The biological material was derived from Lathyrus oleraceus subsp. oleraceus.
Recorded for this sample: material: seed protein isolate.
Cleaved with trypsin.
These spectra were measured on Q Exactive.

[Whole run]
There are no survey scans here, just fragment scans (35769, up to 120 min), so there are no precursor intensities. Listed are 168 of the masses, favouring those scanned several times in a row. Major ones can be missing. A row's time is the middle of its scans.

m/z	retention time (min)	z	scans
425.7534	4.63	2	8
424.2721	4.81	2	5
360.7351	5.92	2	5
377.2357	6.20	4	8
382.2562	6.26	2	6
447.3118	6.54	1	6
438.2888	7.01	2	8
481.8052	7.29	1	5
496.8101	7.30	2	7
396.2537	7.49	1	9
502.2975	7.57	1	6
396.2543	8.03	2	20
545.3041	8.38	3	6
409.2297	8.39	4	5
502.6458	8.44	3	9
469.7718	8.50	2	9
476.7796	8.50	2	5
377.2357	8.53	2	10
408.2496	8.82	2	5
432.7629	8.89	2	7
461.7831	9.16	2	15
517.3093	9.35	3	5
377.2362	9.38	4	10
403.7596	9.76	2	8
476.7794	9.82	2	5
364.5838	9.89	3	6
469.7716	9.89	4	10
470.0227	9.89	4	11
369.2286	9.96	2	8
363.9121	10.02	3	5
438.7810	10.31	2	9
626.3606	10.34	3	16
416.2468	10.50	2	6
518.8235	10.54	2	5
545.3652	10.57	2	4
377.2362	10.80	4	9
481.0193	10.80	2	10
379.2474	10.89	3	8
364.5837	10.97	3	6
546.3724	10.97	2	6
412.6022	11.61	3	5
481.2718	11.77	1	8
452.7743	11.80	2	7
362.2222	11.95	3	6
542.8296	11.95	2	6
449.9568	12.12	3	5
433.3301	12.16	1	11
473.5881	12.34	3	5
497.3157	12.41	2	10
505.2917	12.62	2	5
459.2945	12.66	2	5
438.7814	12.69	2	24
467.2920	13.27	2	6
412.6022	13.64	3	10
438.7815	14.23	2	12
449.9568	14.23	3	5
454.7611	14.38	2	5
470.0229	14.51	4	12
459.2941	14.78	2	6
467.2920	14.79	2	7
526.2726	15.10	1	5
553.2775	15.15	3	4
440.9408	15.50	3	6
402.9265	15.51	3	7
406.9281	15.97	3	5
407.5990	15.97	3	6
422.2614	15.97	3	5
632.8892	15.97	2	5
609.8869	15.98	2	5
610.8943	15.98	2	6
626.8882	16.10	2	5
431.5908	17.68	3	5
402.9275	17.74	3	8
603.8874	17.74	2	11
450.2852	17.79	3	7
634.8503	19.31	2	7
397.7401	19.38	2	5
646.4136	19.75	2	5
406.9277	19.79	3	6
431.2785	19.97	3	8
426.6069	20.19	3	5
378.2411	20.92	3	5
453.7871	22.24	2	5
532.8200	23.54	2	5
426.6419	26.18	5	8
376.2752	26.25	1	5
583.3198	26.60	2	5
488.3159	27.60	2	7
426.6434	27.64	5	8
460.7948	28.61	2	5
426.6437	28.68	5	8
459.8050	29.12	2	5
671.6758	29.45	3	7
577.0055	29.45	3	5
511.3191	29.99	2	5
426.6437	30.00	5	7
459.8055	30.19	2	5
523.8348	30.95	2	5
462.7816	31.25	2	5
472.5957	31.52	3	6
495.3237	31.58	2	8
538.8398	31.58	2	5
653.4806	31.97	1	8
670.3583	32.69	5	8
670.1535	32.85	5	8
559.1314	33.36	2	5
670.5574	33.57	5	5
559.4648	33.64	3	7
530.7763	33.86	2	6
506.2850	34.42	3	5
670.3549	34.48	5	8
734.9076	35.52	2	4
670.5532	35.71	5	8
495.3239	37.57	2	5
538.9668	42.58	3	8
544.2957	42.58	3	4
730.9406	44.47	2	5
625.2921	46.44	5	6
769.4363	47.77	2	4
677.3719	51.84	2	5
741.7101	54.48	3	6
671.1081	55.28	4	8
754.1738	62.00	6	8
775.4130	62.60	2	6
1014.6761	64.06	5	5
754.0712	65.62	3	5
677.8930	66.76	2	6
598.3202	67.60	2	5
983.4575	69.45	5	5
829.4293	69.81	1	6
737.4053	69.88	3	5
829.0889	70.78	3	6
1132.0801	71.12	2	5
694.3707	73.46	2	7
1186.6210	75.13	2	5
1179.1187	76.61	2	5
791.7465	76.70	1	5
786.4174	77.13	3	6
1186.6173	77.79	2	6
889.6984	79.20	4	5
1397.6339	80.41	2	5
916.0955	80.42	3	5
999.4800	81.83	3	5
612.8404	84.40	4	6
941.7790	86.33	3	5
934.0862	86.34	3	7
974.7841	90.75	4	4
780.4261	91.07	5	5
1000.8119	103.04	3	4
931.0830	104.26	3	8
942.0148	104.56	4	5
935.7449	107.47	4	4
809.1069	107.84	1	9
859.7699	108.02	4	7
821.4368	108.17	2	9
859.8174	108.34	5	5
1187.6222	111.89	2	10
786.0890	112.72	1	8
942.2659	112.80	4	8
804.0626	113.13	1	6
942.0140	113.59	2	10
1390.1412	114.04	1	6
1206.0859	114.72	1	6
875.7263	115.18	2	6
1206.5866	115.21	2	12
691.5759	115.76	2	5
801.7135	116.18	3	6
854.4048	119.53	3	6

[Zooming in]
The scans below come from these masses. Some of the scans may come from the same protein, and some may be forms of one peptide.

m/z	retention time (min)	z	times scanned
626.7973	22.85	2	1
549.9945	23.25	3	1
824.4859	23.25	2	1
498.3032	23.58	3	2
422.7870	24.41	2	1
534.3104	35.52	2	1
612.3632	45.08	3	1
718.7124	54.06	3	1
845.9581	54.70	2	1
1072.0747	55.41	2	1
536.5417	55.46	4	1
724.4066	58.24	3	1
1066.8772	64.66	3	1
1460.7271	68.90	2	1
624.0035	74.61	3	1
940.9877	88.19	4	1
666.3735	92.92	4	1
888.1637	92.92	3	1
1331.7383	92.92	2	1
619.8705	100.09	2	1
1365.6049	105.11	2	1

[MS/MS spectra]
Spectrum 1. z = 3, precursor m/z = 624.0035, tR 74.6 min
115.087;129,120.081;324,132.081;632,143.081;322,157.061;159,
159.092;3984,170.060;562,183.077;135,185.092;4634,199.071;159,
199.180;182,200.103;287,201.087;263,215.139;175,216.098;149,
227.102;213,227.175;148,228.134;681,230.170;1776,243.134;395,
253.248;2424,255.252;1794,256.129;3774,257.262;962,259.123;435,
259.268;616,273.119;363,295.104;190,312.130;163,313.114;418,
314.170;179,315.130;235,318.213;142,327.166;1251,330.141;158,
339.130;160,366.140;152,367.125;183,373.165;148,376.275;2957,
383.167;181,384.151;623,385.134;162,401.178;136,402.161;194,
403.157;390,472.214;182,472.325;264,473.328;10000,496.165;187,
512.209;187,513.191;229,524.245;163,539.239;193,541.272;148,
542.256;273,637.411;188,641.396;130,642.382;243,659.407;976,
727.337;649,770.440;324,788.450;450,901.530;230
Interpreted peaks: y1+ +K[+229.1629] (376.275) | y2+ +P (473.328) | y3+ +W (659.407) | y4+ +E (788.450) | y5+ +L (901.530) | b2+ +[+42.0106]-AA (185.092) | b3+ +A (256.129) | b4+ +A (327.166) | b6+ +QS (542.256) | b8+ +NA (727.337) | y3-H2O+ (641.396) | y3-NH3+ (642.382) | y4-H2O+ (770.440) | b6-H2O+ (524.245) | a3+ (228.134) | int(AA-CO) (115.087) | int(AA) (143.081) | int(AE-H2O) (183.077) | int(LL-CO) (199.180) | int(AQ) (200.103) | int(AE) (201.087) | int(EL-CO) (215.139) | int(QS) (216.098) | int(LL) (227.175) | int(EL) (243.134) | int(SNA) (273.119) | int(QSN-H2O) (312.130) | int(AEL) (314.170) | int(NAE) (315.130) | int(QSN) (330.141) | int(AQSN) (401.178) | int(SNAE) (402.161) | immonium W (159.092) | intact tag (230.170)
Peptide: [+42.0106]-AAAAQSNAELLEWPK[+229.1629], probability 99%

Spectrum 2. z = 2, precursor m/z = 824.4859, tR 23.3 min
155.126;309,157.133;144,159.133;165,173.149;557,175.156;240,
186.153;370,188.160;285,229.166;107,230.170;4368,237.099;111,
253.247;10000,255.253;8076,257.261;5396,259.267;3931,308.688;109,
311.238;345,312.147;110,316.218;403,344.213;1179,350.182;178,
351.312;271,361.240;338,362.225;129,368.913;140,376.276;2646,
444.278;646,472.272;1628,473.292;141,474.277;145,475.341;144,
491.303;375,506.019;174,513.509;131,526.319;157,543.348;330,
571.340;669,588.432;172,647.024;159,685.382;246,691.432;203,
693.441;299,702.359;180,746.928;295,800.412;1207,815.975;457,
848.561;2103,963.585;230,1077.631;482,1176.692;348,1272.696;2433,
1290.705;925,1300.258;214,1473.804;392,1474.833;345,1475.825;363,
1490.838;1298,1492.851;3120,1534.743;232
Interpreted peaks: y1+ +K[+229.1629] (376.276) | y2+ +D (491.303) | y3+ +K[+229.1629] (848.561) | y4+ +D (963.585) | y5+ +N (1077.631) | y6+ +V (1176.692) | b1+ +[+229.1629]-N (344.213) | b2+ +Q (472.272) | b3+ +V (571.340) | b4+ +N (685.382) | b5+ +D (800.412) | b7+ +K[+229.1629]D (1272.696) | y2-H2O+ (473.292) | y2-NH3+ (474.277) | a1+ (316.218) | a2+ (444.278) | a3+ (543.348) | p-NH3++ (815.975) | int(NDK[+229.1629]D) (702.359) | intact tag (230.170)
Peptide: [+229.1629]-NQVNDK[+229.1629]DK[+229.1629], probability 99%

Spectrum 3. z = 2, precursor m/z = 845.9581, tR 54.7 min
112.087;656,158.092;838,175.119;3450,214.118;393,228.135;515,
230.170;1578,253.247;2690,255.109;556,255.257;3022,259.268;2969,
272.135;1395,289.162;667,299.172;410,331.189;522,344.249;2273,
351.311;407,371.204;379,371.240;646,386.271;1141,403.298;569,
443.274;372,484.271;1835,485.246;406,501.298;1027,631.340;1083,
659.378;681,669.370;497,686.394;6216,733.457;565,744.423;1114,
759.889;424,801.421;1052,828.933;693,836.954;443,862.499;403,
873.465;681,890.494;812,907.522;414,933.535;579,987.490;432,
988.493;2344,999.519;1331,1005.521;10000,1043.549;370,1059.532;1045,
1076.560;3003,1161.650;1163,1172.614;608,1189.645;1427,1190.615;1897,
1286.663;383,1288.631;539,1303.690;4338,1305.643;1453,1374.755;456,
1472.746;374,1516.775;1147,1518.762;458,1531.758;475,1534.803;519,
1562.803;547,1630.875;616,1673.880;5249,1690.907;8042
Interpreted peaks: y1+ +R (175.119) | y2+ +N (289.162) | y6+ (686.394) | y7+ +D (801.421) | y9+ +LE (1043.549) | y10+ +F (1190.615) | y11+ +D (1305.643) | b1+ +[+229.1629]-R (386.271) | b2+ +D (501.298) | b5+ +FLE (890.494) | b6+ +D (1005.521) | b7+ +A (1076.560) | b8+ +L (1189.645) | b9+ +N (1303.690) | y1-NH3+ (158.092) | y2-NH3+ (272.135) | y3-NH3+ (371.204) | y4-NH3+ (485.246) | y6-NH3+ (669.370) | b2-NH3+ (484.271) | b3-NH3+ (631.340) | b4-NH3+ (744.423) | b5-NH3+ (873.465) | b6-NH3+ (988.493) | b7-NH3+ (1059.532) | b8-NH3+ (1172.614) | b9-NH3+ (1286.663) | a5+ (862.499) | a8+ (1161.650) | p-H2O++ (836.954) | p+ (1690.907) | int(NV) (214.118) | int(LN) (228.135) | int(ALN) (299.172) | immonium R-NH3 (112.087) | intact tag (230.170)
Peptide: [+229.1629]-RDFLEDALNVNR, probability 75%

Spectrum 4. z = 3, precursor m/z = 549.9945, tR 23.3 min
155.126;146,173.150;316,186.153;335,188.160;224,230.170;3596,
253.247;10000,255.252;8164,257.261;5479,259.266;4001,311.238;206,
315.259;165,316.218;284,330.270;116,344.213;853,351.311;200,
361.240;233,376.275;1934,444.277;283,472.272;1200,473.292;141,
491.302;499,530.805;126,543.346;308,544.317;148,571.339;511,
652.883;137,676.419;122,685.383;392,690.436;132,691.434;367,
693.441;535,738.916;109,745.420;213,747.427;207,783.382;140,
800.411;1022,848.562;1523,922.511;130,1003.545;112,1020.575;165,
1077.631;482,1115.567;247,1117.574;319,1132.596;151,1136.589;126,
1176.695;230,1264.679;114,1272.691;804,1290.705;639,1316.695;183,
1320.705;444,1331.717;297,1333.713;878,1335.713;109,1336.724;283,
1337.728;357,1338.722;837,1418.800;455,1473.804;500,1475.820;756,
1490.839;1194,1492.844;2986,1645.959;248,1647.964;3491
Same neutral mass as scan 2, in a different charge state and at about the same time. Recurring here: that scan's b4+, b5+, b7+, y1+, y2+, y3+, y5+ and y6+.
Interpreted peaks: y1+ +K[+229.1629] (376.275) | y2+ +D (491.302) | y3+ +K[+229.1629] (848.562) | y5+ +ND (1077.631) | y6+ +V (1176.695) | y7++ +Q (652.883) | b1+ +[+229.1629]-N (344.213) | b2+ +Q (472.272) | b3+ +V (571.339) | b4+ +N (685.383) | b5+ +D (800.411) | b7+ +K[+229.1629]D (1272.691) | y2-H2O+ (473.292) | y5-NH3++ (530.805) | b5-NH3+ (783.382) | a1+ (316.218) | a2+ (444.277) | a3+ (543.346) | p-NH3+++ (544.317) | p+ (1647.964) | intact tag (230.170)
Peptide: [+229.1629]-NQVNDK[+229.1629]DK[+229.1629], probability 99%

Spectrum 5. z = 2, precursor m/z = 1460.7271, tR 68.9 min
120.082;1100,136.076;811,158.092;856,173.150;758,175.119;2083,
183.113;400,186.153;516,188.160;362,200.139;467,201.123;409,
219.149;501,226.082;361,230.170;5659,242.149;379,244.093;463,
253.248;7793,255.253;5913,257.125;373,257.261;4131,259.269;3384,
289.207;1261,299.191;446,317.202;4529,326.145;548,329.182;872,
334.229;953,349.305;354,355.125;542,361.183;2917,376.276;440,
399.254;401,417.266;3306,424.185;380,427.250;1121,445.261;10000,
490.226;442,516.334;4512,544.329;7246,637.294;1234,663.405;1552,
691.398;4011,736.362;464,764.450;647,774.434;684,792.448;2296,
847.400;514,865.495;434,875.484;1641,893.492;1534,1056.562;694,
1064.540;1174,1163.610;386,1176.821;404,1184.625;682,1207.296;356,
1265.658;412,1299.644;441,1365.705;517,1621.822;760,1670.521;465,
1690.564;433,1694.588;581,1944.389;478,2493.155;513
Interpreted peaks: y1+ +R (175.119) | y3+ +GE (361.183) | y4+ +E (490.226) | y5+ +F (637.294) | y6+ +V (736.362) | y9+ +SIQ (1064.540) | y10+ +V (1163.610) | y12+ +TT (1365.705) | y14+ +QQ (1621.822) | b1+ +[+229.1629]-S (317.202) | b2+ +Q (445.261) | b3+ +V (544.329) | b4+ +F (691.398) | b5+ +T (792.448) | b6+ +T (893.492) | b7+ +Y (1056.562) | b8+ +Q (1184.625) | b9+ +D (1299.644) | y1-NH3+ (158.092) | y7-NH3+ (847.400) | b2-H2O+ (427.250) | b5-H2O+ (774.434) | b6-H2O+ (875.484) | a1+ (289.207) | a2+ (417.266) | a3+ (516.334) | a4+ (663.405) | a5+ (764.450) | a6+ (865.495) | int(TV-H2O) (183.113) | int(TV) (201.123) | int(IQ) (242.149) | int(QD) (244.093) | int(QQ) (257.125) | int(SIQ) (329.182) | immonium F (120.082) | immonium Y (136.076) | intact tag (230.170)
Peptide: [+229.1629]-SQVFTTYQDQQTTVSIQVFEGER, probability 99%

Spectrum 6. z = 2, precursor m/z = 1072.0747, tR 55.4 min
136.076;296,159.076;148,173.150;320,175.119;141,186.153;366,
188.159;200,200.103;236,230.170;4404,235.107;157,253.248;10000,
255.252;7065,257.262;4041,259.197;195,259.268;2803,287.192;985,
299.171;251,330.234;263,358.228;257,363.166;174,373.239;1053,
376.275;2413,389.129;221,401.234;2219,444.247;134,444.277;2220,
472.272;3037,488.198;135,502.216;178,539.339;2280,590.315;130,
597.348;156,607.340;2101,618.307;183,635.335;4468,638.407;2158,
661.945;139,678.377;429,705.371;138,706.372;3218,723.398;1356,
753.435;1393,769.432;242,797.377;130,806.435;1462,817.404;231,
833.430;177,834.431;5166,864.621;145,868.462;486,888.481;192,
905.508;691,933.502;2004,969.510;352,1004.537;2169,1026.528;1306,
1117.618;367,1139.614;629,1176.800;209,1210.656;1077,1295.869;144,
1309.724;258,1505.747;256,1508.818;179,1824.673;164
Interpreted peaks: y1+ +K[+229.1629] (376.275) | y2+ +Y (539.339) | y3+ +V (638.407) | y4+ +D (753.435) | y5+ +D (868.462) | y6+ +T (969.510) | y7+ +G (1026.528) | y8+ +I (1139.614) | y9+ +A (1210.656) | y10+ +V (1309.724) | y12+ +AQ (1508.818) | b1+ +[+229.1629]-G (287.192) | b2+ +N (401.234) | b3+ +A (472.272) | b4+ +Y (635.335) | b5+ +A (706.372) | b6+ +Q (834.431) | b7+ +V (933.502) | b8+ +A (1004.537) | b9+ +I (1117.618) | b13+ (1505.747) | b4-NH3+ (618.307) | b6-NH3+ (817.404) | a1+ (259.197) | a2+ (373.239) | a3+ (444.277) | a4+ (607.340) | a5+ (678.377) | a6+ (806.435) | a7+ (905.508) | int(GT) (159.076) | int(AQ) (200.103) | int(AY) (235.107) | int(AQV) (299.171) | int(YAQ) (363.166) | int(GTDD) (389.129) | immonium Y (136.076) | intact tag (230.170)
Peptide: [+229.1629]-GNAYAQVAIGTDDVYK[+229.1629], probability 99%

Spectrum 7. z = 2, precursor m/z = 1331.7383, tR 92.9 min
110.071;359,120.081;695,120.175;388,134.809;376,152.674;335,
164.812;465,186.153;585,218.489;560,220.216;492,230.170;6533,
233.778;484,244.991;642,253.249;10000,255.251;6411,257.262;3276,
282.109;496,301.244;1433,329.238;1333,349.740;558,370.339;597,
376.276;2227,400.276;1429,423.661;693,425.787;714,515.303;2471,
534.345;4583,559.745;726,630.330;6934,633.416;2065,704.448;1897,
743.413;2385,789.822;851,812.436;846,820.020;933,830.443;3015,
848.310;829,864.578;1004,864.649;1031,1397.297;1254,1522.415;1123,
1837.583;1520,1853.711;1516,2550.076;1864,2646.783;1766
Interpreted peaks: y1+ +K[+229.1629] (376.276) | y3+ +GT (534.345) | y4+ +V (633.416) | y5+ +A (704.448) | b1+ +[+229.1629]-V (329.238) | b2+ +A (400.276) | b3+ +D (515.303) | b4+ +D (630.330) | b5+ +L (743.413) | b6+ +S (830.443) | b6-H2O+ (812.436) | a1+ (301.244) | immonium F (120.081) | intact tag (230.170)
Peptide: [+229.1629]-VADDLSPSIVFIDEIDAVGTK[+229.1629], probability 99%

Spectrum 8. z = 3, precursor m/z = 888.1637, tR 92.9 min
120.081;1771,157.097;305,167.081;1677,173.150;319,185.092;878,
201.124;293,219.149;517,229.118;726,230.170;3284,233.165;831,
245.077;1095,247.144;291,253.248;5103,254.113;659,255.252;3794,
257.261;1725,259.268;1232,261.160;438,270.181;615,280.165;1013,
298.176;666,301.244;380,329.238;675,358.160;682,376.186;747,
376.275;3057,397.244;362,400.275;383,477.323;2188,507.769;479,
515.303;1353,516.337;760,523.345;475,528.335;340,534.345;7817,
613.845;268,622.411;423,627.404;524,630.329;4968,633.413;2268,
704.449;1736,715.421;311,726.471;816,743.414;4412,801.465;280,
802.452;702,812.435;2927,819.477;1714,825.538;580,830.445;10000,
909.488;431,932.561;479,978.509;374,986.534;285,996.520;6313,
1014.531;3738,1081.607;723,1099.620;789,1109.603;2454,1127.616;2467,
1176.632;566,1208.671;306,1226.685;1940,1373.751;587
The same neutral mass as scan 7, at another charge and at about the same time. The peaks in common include scan 7's b3+, b4+, b5+, b6+, y1+, y3+, y4+ and y5+.
Interpreted peaks: y1+ +K[+229.1629] (376.275) | y2+ +T (477.323) | y3+ +G (534.345) | y4+ +V (633.413) | y5+ +A (704.449) | y6+ +D (819.477) | y7+ +I (932.561) | y9+ +DE (1176.632) | b1+ +[+229.1629]-V (329.238) | b2+ +A (400.275) | b3+ +D (515.303) | b4+ +D (630.329) | b5+ +L (743.414) | b6+ +S (830.445) | b8+ +PS (1014.531) | b9+ +I (1127.616) | b10+ +V (1226.685) | b11+ +F (1373.751) | y3-H2O+ (516.337) | y6-H2O+ (801.465) | y6-NH3+ (802.452) | b6-H2O+ (812.435) | b7-H2O+ (909.488) | b8-H2O+ (996.520) | b9-H2O+ (1109.603) | b10-H2O+ (1208.671) | a1+ (301.244) | a5+ (715.421) | a8+ (986.534) | a9+ (1099.620) | int(VG) (157.097) | int(SP-H2O) (167.081) | int(SP) (185.092) | int(LS) (201.124) | int(VF-CO) (219.149) | int(DL) (229.118) | int(FI-CO) (233.165) | int(DE) (245.077) | int(VF) (247.144) | int(FI) (261.160) | int(LSP-H2O) (280.165) | int(LSP) (298.176) | int(IDE) (358.160) | int(FID) (376.186) | int(PSIV) (397.244) | immonium F (120.081) | intact tag (230.170)
Peptide: [+229.1629]-VADDLSPSIVFIDEIDAVGTK[+229.1629], probability 90%

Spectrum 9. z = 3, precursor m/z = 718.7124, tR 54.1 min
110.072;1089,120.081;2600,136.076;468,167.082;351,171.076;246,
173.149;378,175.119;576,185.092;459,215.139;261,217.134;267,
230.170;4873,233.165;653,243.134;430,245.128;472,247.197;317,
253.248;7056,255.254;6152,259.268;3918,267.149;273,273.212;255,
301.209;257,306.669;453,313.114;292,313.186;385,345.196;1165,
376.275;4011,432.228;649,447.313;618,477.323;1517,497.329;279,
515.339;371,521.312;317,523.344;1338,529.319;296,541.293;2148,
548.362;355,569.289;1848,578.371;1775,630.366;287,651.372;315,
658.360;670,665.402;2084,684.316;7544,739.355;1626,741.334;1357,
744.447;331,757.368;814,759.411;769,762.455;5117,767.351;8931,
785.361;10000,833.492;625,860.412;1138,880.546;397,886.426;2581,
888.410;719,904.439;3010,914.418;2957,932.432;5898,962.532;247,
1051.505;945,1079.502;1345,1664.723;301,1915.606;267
Interpreted peaks: y1+ +K[+229.1629] (376.275) | y2+ +T (477.323) | y3+ +T (578.371) | y4+ +S (665.402) | y5+ +P (762.455) | y6+ +A (833.492) | y7+ +E (962.532) | b1+ +[+229.1629]-D (345.196) | b2+ +S (432.228) | b3+ +H (569.289) | b4+ +D (684.316) | b5+ +T (785.361) | b6+ +F (932.432) | b7+ +F (1079.502) | y5-H2O+ (744.447) | b5-H2O+ (767.351) | b6-H2O+ (914.418) | a3+ (541.293) | a5+ (757.368) | a6+ (904.439) | a7+ (1051.505) | int(PS-H2O) (167.082) | int(PS) (185.092) | int(LE-CO) (215.139) | int(LE) (243.134) | immonium H (110.072) | immonium F (120.081) | intact tag (230.170)
Peptide: [+229.1629]-DSHDTFFLEAPSTTK[+229.1629], probability 99%

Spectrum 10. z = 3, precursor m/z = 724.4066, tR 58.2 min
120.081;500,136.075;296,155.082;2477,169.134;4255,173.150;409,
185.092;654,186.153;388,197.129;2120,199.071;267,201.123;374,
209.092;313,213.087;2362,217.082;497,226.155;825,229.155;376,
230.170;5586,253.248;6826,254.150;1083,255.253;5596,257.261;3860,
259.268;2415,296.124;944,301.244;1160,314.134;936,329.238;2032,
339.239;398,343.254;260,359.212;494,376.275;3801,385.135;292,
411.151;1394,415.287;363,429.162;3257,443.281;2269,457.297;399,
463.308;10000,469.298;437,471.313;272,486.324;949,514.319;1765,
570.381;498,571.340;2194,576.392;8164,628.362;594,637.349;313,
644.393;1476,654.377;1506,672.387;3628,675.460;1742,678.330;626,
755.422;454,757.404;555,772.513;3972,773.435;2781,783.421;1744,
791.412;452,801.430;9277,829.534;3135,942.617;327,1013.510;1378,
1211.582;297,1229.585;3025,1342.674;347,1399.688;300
Interpreted peaks: y1+ +K[+229.1629] (376.275) | y2+ +S (463.308) | y3+ +I (576.392) | y4+ +V (675.460) | y5+ +P (772.513) | y6+ +G (829.534) | y7+ +L (942.617) | b1+ +[+229.1629]-V (329.238) | b2+ +N (443.281) | b3+ +A (514.319) | b4+ +G (571.340) | b5+ +T (672.387) | b6+ +E (801.430) | b8+ +PD (1013.510) | b10+ +TD (1229.585) | b11+ +L (1342.674) | b12+ +G (1399.688) | y10-H2O++ (628.362) | b5-H2O+ (654.377) | b6-H2O+ (783.421) | b10-H2O+ (1211.582) | a1+ (301.244) | a2+ (415.287) | a3+ (486.324) | a5+ (644.393) | a6+ (773.435) | int(GP) (155.082) | int(PV-CO) (169.134) | int(PD-CO) (185.092) | int(PV) (197.129) | int(DT-H2O) (199.071) | int(IS) (201.123) | int(PD) (213.087) | int(DT) (217.082) | int(GPV) (254.150) | int(PDT-H2O) (296.124) | int(PDT) (314.134) | int(PDTD) (429.162) | intact tag (230.170)
Peptide: [+229.1629]-VNAGTEPDTDLGPVISK[+229.1629], probability 99%

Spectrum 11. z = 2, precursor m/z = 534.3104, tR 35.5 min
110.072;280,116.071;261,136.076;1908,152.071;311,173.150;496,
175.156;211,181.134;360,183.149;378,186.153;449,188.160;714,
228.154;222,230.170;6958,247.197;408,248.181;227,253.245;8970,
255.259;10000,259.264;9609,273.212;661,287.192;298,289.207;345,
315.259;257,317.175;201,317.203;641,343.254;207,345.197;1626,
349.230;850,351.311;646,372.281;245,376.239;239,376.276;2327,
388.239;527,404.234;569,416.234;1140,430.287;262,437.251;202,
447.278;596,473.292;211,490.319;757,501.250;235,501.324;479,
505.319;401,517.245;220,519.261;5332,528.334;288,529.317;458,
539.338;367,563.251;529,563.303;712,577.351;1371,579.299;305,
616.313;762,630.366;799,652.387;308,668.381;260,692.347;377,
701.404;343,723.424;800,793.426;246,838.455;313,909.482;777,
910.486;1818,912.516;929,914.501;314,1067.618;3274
Interpreted peaks: -
Peptide: no reliable match

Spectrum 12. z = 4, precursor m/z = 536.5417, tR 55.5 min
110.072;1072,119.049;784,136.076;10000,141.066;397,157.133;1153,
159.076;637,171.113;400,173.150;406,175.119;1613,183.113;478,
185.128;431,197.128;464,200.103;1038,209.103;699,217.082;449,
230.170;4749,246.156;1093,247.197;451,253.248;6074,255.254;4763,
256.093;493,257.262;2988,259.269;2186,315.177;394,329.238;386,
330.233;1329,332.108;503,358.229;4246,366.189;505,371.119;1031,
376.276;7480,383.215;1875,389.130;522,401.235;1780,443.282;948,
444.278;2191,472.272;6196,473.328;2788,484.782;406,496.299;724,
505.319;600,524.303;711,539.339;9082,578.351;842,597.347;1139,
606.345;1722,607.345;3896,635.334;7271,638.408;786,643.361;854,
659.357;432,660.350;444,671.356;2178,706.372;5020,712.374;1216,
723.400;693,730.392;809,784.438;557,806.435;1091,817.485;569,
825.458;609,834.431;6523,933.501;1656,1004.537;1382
The same neutral mass as scan 6, in a different charge state and at about the same time. The peaks in common include that scan's b4+, b5+, b6+, b7+, b8+, y1+, y2+ and y3+.
Interpreted peaks: y1+ +K[+229.1629] (376.276) | y2+ +Y (539.339) | y3+ +V (638.408) | b2+ +[+229.1629]-GN (401.235) | b3+ +A (472.272) | b4+ +Y (635.334) | b5+ +A (706.372) | b6+ +Q (834.431) | b7+ +V (933.501) | b8+ +A (1004.537) | a3+ (444.278) | a4+ (607.345) | a6+ (806.435) | int(GT-H2O) (141.066) | int(AI-CO) (157.133) | int(GT) (159.076) | int(VA) (171.113) | int(AI) (185.128) | int(AQ) (200.103) | int(TD) (217.082) | int(TDD) (332.108) | int(GTDD) (389.130) | immonium Y (136.076) | intact tag (230.170)
Peptide: [+229.1629]-GNAYAQVAIGTDDVYK[+229.1629], probability 99%

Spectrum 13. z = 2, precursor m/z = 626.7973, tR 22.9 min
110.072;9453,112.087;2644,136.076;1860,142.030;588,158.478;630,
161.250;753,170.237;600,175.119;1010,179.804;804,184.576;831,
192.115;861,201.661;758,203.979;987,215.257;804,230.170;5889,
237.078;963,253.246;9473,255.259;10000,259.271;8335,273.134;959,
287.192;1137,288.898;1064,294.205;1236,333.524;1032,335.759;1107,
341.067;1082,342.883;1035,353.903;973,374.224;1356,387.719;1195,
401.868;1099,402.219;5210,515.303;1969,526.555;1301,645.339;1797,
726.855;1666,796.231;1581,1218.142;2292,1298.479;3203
Interpreted peaks: -
Peptide: none found

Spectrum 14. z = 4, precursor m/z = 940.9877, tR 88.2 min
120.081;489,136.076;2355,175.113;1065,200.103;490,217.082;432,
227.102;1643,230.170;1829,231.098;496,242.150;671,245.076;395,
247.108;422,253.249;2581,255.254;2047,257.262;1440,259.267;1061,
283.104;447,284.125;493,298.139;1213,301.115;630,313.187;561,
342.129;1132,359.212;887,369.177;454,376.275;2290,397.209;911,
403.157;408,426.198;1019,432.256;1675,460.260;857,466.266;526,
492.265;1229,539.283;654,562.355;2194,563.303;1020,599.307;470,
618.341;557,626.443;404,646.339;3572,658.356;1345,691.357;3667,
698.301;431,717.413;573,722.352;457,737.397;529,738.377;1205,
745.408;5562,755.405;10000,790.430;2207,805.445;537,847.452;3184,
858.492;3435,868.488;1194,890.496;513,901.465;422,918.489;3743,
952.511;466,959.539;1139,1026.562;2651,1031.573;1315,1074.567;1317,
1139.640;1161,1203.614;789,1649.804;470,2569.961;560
Interpreted peaks: y4+ (432.256) | y6+ +PE (658.356) | y7+ +P (755.405) | y8+ +I (868.488) | y10+ +SA (1026.562) | y11+ +I (1139.640) | b1+ +[+229.1629]-E (359.212) | b2+ +T (460.260) | b3+ +W (646.339) | b4+ +V (745.408) | b5+ +L (858.492) | b6+ +T (959.539) | b7+ +D (1074.567) | b8+ +E (1203.614) | y7-H2O+ (737.397) | y7-NH3+ (738.377) | y14-H2O++ (717.413) | a3+ (618.341) | int(AQ) (200.103) | int(TD) (217.082) | int(PE) (227.102) | int(QL) (242.150) | int(DE) (245.076) | int(EGN-H2O) (283.104) | int(PEG) (284.125) | int(PEA) (298.139) | int(EGN) (301.115) | int(AQL) (313.187) | int(PEGI) (397.209) | int(PEAQ) (426.198) | int(PEAQL) (539.283) | immonium Y (136.076) | intact tag (230.170)
Peptide: [+229.1629]-ETWVLTDEGNSYTTLGSPEAQLISAIPPEGISR, probability 90%

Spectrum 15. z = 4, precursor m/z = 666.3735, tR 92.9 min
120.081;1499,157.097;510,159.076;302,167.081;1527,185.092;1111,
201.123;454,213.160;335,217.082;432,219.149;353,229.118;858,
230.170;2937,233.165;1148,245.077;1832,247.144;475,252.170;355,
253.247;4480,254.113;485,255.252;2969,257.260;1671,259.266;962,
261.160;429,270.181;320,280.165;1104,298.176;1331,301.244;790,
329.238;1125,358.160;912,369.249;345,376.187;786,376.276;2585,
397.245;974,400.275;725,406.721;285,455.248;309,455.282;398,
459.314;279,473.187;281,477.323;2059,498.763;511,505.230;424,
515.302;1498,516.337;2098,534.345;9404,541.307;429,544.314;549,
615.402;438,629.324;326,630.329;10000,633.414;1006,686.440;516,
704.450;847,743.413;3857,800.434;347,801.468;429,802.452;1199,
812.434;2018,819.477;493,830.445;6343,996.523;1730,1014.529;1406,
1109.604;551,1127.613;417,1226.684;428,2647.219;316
Same neutral mass as scan 7, at another charge and at about the same time. Shared peaks include scan 7's b3+, b4+, b5+, b6+, y1+, y3+, y4+ and y5+.
Interpreted peaks: y1+ +K[+229.1629] (376.276) | y2+ +T (477.323) | y3+ +G (534.345) | y4+ +V (633.414) | y5+ +A (704.450) | y6+ +D (819.477) | b1+ +[+229.1629]-V (329.238) | b2+ +A (400.275) | b3+ +D (515.302) | b4+ +D (630.329) | b5+ +L (743.413) | b6+ +S (830.445) | b8+ +PS (1014.529) | b9+ +I (1127.613) | b10+ +V (1226.684) | y2-H2O+ (459.314) | y3-H2O+ (516.337) | y4-H2O+ (615.402) | y5-H2O+ (686.440) | y6-H2O+ (801.468) | y6-NH3+ (802.452) | b6-H2O+ (812.434) | b8-H2O+ (996.523) | b9-H2O+ (1109.604) | a1+ (301.244) | int(VG) (157.097) | int(GT) (159.076) | int(SP-H2O) (167.081) | int(SP) (185.092) | int(LS) (201.123) | int(IV) (213.160) | int(DE-CO) (217.082) | int(VF-CO) (219.149) | int(DL) (229.118) | int(FI-CO) (233.165) | int(DE) (245.077) | int(VF) (247.144) | int(FI) (261.160) | int(LSP-H2O) (280.165) | int(LSP) (298.176) | int(IDE) (358.160) | int(FID) (376.187) | int(PSIV) (397.245) | int(DEID) (473.187) | int(FIDE) (505.230) | int(PSIVF) (544.314) | immonium F (120.081) | intact tag (230.170)
Peptide: [+229.1629]-VADDLSPSIVFIDEIDAVGTK[+229.1629], probability 99%

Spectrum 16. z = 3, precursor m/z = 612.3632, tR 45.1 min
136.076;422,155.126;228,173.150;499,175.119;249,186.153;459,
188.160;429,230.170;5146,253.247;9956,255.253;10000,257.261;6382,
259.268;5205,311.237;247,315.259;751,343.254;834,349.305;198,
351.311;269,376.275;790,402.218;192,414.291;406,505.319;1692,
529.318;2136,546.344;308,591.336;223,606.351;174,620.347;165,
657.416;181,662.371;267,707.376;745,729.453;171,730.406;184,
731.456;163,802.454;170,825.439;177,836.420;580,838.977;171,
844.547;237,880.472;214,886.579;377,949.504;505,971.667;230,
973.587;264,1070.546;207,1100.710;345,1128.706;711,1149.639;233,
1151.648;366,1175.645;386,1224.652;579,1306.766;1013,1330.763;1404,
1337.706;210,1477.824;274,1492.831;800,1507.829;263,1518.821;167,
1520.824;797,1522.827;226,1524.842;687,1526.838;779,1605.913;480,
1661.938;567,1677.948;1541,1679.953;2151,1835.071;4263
Interpreted peaks: y1+ +K[+229.1629] (376.275) | y2+ +E (505.319) | y3+ +D (620.347) | y4+ +S (707.376) | y5+ +E (836.420) | y6+ +L (949.504) | y7+ +K[+229.1629] (1306.766) | y9+ +AD (1492.831) | b1+ +[+229.1629]-L (343.254) | b2+ +A (414.291) | b3+ +D (529.318) | b4+ +K[+229.1629] (886.579) | b6+ +LE (1128.706) | b8+ +SD (1330.763) | b9++ +E (730.406) | a1+ (315.259) | a6+ (1100.710) | p+ (1835.071) | intact tag (230.170)
Peptide: [+229.1629]-LADK[+229.1629]LESDEK[+229.1629], probability 99%

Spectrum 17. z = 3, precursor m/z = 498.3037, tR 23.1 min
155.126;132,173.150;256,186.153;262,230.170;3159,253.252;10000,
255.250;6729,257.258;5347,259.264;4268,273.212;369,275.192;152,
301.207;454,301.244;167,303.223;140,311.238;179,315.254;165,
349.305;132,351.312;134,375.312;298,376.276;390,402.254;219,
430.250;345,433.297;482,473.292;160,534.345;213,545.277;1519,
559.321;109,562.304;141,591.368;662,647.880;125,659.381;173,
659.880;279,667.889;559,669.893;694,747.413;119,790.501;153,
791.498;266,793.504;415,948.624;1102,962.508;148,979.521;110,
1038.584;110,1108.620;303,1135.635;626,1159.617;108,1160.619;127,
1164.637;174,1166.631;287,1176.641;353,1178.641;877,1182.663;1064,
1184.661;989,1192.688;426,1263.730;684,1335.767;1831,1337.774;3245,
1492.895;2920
Interpreted peaks: y1+ +K[+229.1629] (376.276) | y2+ +G (433.297) | y3+ +T (534.345) | y4+ +G (591.368) | y5+ +K[+229.1629] (948.624) | y7+ +ED (1192.688) | b1+ +[+229.1629]-A (301.207) | b2+ +E (430.250) | b3+ +D (545.277) | b7++ (559.321) | a1+ (273.212) | a2+ (402.254) | p+ (1492.895) | intact tag (230.170)
Peptide: [+229.1629]-AEDK[+229.1629]GTGK[+229.1629], probability 90%

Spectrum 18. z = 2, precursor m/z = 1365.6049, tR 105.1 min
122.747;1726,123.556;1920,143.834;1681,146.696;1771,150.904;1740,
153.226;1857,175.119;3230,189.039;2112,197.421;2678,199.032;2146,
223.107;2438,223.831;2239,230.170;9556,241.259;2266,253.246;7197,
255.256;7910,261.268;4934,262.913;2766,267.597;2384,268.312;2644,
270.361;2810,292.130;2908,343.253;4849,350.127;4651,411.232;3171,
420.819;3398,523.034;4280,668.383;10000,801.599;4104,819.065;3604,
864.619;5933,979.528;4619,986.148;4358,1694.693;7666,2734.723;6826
Interpreted peaks: -
Peptide: no reliable match

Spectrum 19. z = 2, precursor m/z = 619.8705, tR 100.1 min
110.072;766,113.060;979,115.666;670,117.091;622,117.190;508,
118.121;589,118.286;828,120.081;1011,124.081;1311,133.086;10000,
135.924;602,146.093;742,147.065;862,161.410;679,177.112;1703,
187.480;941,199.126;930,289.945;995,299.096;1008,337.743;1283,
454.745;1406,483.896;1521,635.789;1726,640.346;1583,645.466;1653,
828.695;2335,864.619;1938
Interpreted peaks: -
Peptide: not identified

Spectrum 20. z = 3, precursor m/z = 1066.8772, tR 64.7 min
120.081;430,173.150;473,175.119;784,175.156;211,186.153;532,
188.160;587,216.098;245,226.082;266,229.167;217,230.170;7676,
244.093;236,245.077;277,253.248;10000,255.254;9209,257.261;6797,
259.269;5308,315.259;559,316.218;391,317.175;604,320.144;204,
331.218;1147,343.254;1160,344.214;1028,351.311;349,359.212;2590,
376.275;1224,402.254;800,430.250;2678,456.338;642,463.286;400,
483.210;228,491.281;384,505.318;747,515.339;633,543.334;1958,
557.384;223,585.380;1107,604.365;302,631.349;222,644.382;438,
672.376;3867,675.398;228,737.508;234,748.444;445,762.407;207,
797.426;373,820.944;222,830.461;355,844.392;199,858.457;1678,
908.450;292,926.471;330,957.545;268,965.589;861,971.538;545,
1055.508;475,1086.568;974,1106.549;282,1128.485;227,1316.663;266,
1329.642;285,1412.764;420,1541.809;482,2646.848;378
Interpreted peaks: y1+ +K[+229.1629] (376.275) | y2+ +E (505.318) | y4+ +YE (797.426) | y5+ +E (926.471) | y6+ +E (1055.508) | y7+ +K[+229.1629] (1412.764) | y8+ +E (1541.809) | y9++ +V (820.944) | b1+ +[+229.1629]-E (359.212) | b2+ +A (430.250) | b3+ +L (543.334) | b4+ +E (672.376) | b5+ +W (858.457) | b6+ +L (971.538) | b7+ +D (1086.568) | b9+ +EN (1329.642) | y5-H2O+ (908.450) | y8-H2O++ (762.407) | a1+ (331.218) | a2+ (402.254) | a3+ (515.339) | a4+ (644.382) | a5+ (830.461) | intact tag (230.170)
Peptide: [+229.1629]-EALEWLDENQTVEK[+229.1629]EEYEEK[+229.1629], probability 90%

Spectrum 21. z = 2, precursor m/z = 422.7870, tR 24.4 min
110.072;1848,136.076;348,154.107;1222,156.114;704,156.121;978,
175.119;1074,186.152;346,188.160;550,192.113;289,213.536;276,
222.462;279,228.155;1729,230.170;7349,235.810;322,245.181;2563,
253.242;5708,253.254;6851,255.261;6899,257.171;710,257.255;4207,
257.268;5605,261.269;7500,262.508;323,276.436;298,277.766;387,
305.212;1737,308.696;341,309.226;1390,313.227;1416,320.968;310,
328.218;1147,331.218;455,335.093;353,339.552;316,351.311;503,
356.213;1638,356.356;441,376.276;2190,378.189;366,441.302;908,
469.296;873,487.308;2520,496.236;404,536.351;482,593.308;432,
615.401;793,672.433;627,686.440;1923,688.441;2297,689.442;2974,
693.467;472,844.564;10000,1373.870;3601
Interpreted peaks: -
Peptide: no peptide assigned

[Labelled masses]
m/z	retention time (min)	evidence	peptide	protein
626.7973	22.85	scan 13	unlabelled	-
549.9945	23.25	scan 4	[+229.1629]-NQVNDK[+229.1629]DK[+229.1629]	Luminal-binding protein 4 (A0A9D4ZUR5)
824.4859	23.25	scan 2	[+229.1629]-NQVNDK[+229.1629]DK[+229.1629]	Luminal-binding protein 4 (A0A9D4ZUR5)
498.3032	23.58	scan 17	[+229.1629]-AEDK[+229.1629]GTGK[+229.1629]	Luminal-binding protein 4 (A0A9D4ZUR5)
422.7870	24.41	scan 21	unlabelled	-
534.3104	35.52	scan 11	unlabelled	-
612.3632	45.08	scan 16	[+229.1629]-LADK[+229.1629]LESDEK[+229.1629]	Luminal-binding protein 4 (A0A9D4ZUR5)
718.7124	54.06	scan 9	[+229.1629]-DSHDTFFLEAPSTTK[+229.1629]	phenylalanine--tRNA ligase (A0A9D4VRW7)
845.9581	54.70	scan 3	[+229.1629]-RDFLEDALNVNR (uncertain)	-
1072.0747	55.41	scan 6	[+229.1629]-GNAYAQVAIGTDDVYK[+229.1629]	Lactoylglutathione lyase (A0A9D5BNS8)
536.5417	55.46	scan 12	[+229.1629]-GNAYAQVAIGTDDVYK[+229.1629]	Lactoylglutathione lyase (A0A9D5BNS8)
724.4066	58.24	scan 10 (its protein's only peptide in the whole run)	[+229.1629]-VNAGTEPDTDLGPVISK[+229.1629]	methylmalonate-semialdehyde dehydrogenase (CoA acylating) (A0A9D4VLW2) (rests on one peptide)
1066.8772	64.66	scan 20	[+229.1629]-EALEWLDENQTVEK[+229.1629]EEYEEK[+229.1629]	Luminal-binding protein 4 (A0A9D4ZUR5)
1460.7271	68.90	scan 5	[+229.1629]-SQVFTTYQDQQTTVSIQVFEGER	Luminal-binding protein 4 (A0A9D4ZUR5)
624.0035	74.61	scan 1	[+42.0106]-AAAAQSNAELLEWPK[+229.1629]	Lactoylglutathione lyase (A0A9D5BNS8)
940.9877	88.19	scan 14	[+229.1629]-ETWVLTDEGNSYTTLGSPEAQLISAIPPEGISR	phenylalanine--tRNA ligase (A0A9D4VRW7)
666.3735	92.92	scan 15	[+229.1629]-VADDLSPSIVFIDEIDAVGTK[+229.1629]	26S proteasome regulatory subunit 4 A (A0A9D5AVR9)
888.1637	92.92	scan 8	[+229.1629]-VADDLSPSIVFIDEIDAVGTK[+229.1629]	26S proteasome regulatory subunit 4 A (A0A9D5AVR9)
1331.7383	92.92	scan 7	[+229.1629]-VADDLSPSIVFIDEIDAVGTK[+229.1629]	26S proteasome regulatory subunit 4 A (A0A9D5AVR9)
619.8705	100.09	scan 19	unlabelled	-
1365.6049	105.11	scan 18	unlabelled	-

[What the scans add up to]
- Scans 1, 6 and 12: 2 peptides of Lactoylglutathione lyase (KIW84_014886, A0A9D5BNS8). These scans cover residues 2-16 and 218-233 of its 287 residues.
- Scans 2, 4, 5, 16, 17 and 20: 5 peptides of Luminal-binding protein 4 (KIW84_070671, A0A9D4ZUR5). These scans cover residues 470-492, 535-542, 596-613 and 622-641 of its 681 residues.
- Scans 9 and 14: 2 peptides of phenylalanine--tRNA ligase (KIW84_074277, A0A9D4VRW7). These scans cover residues 54-86 and 263-277 of its 488 residues.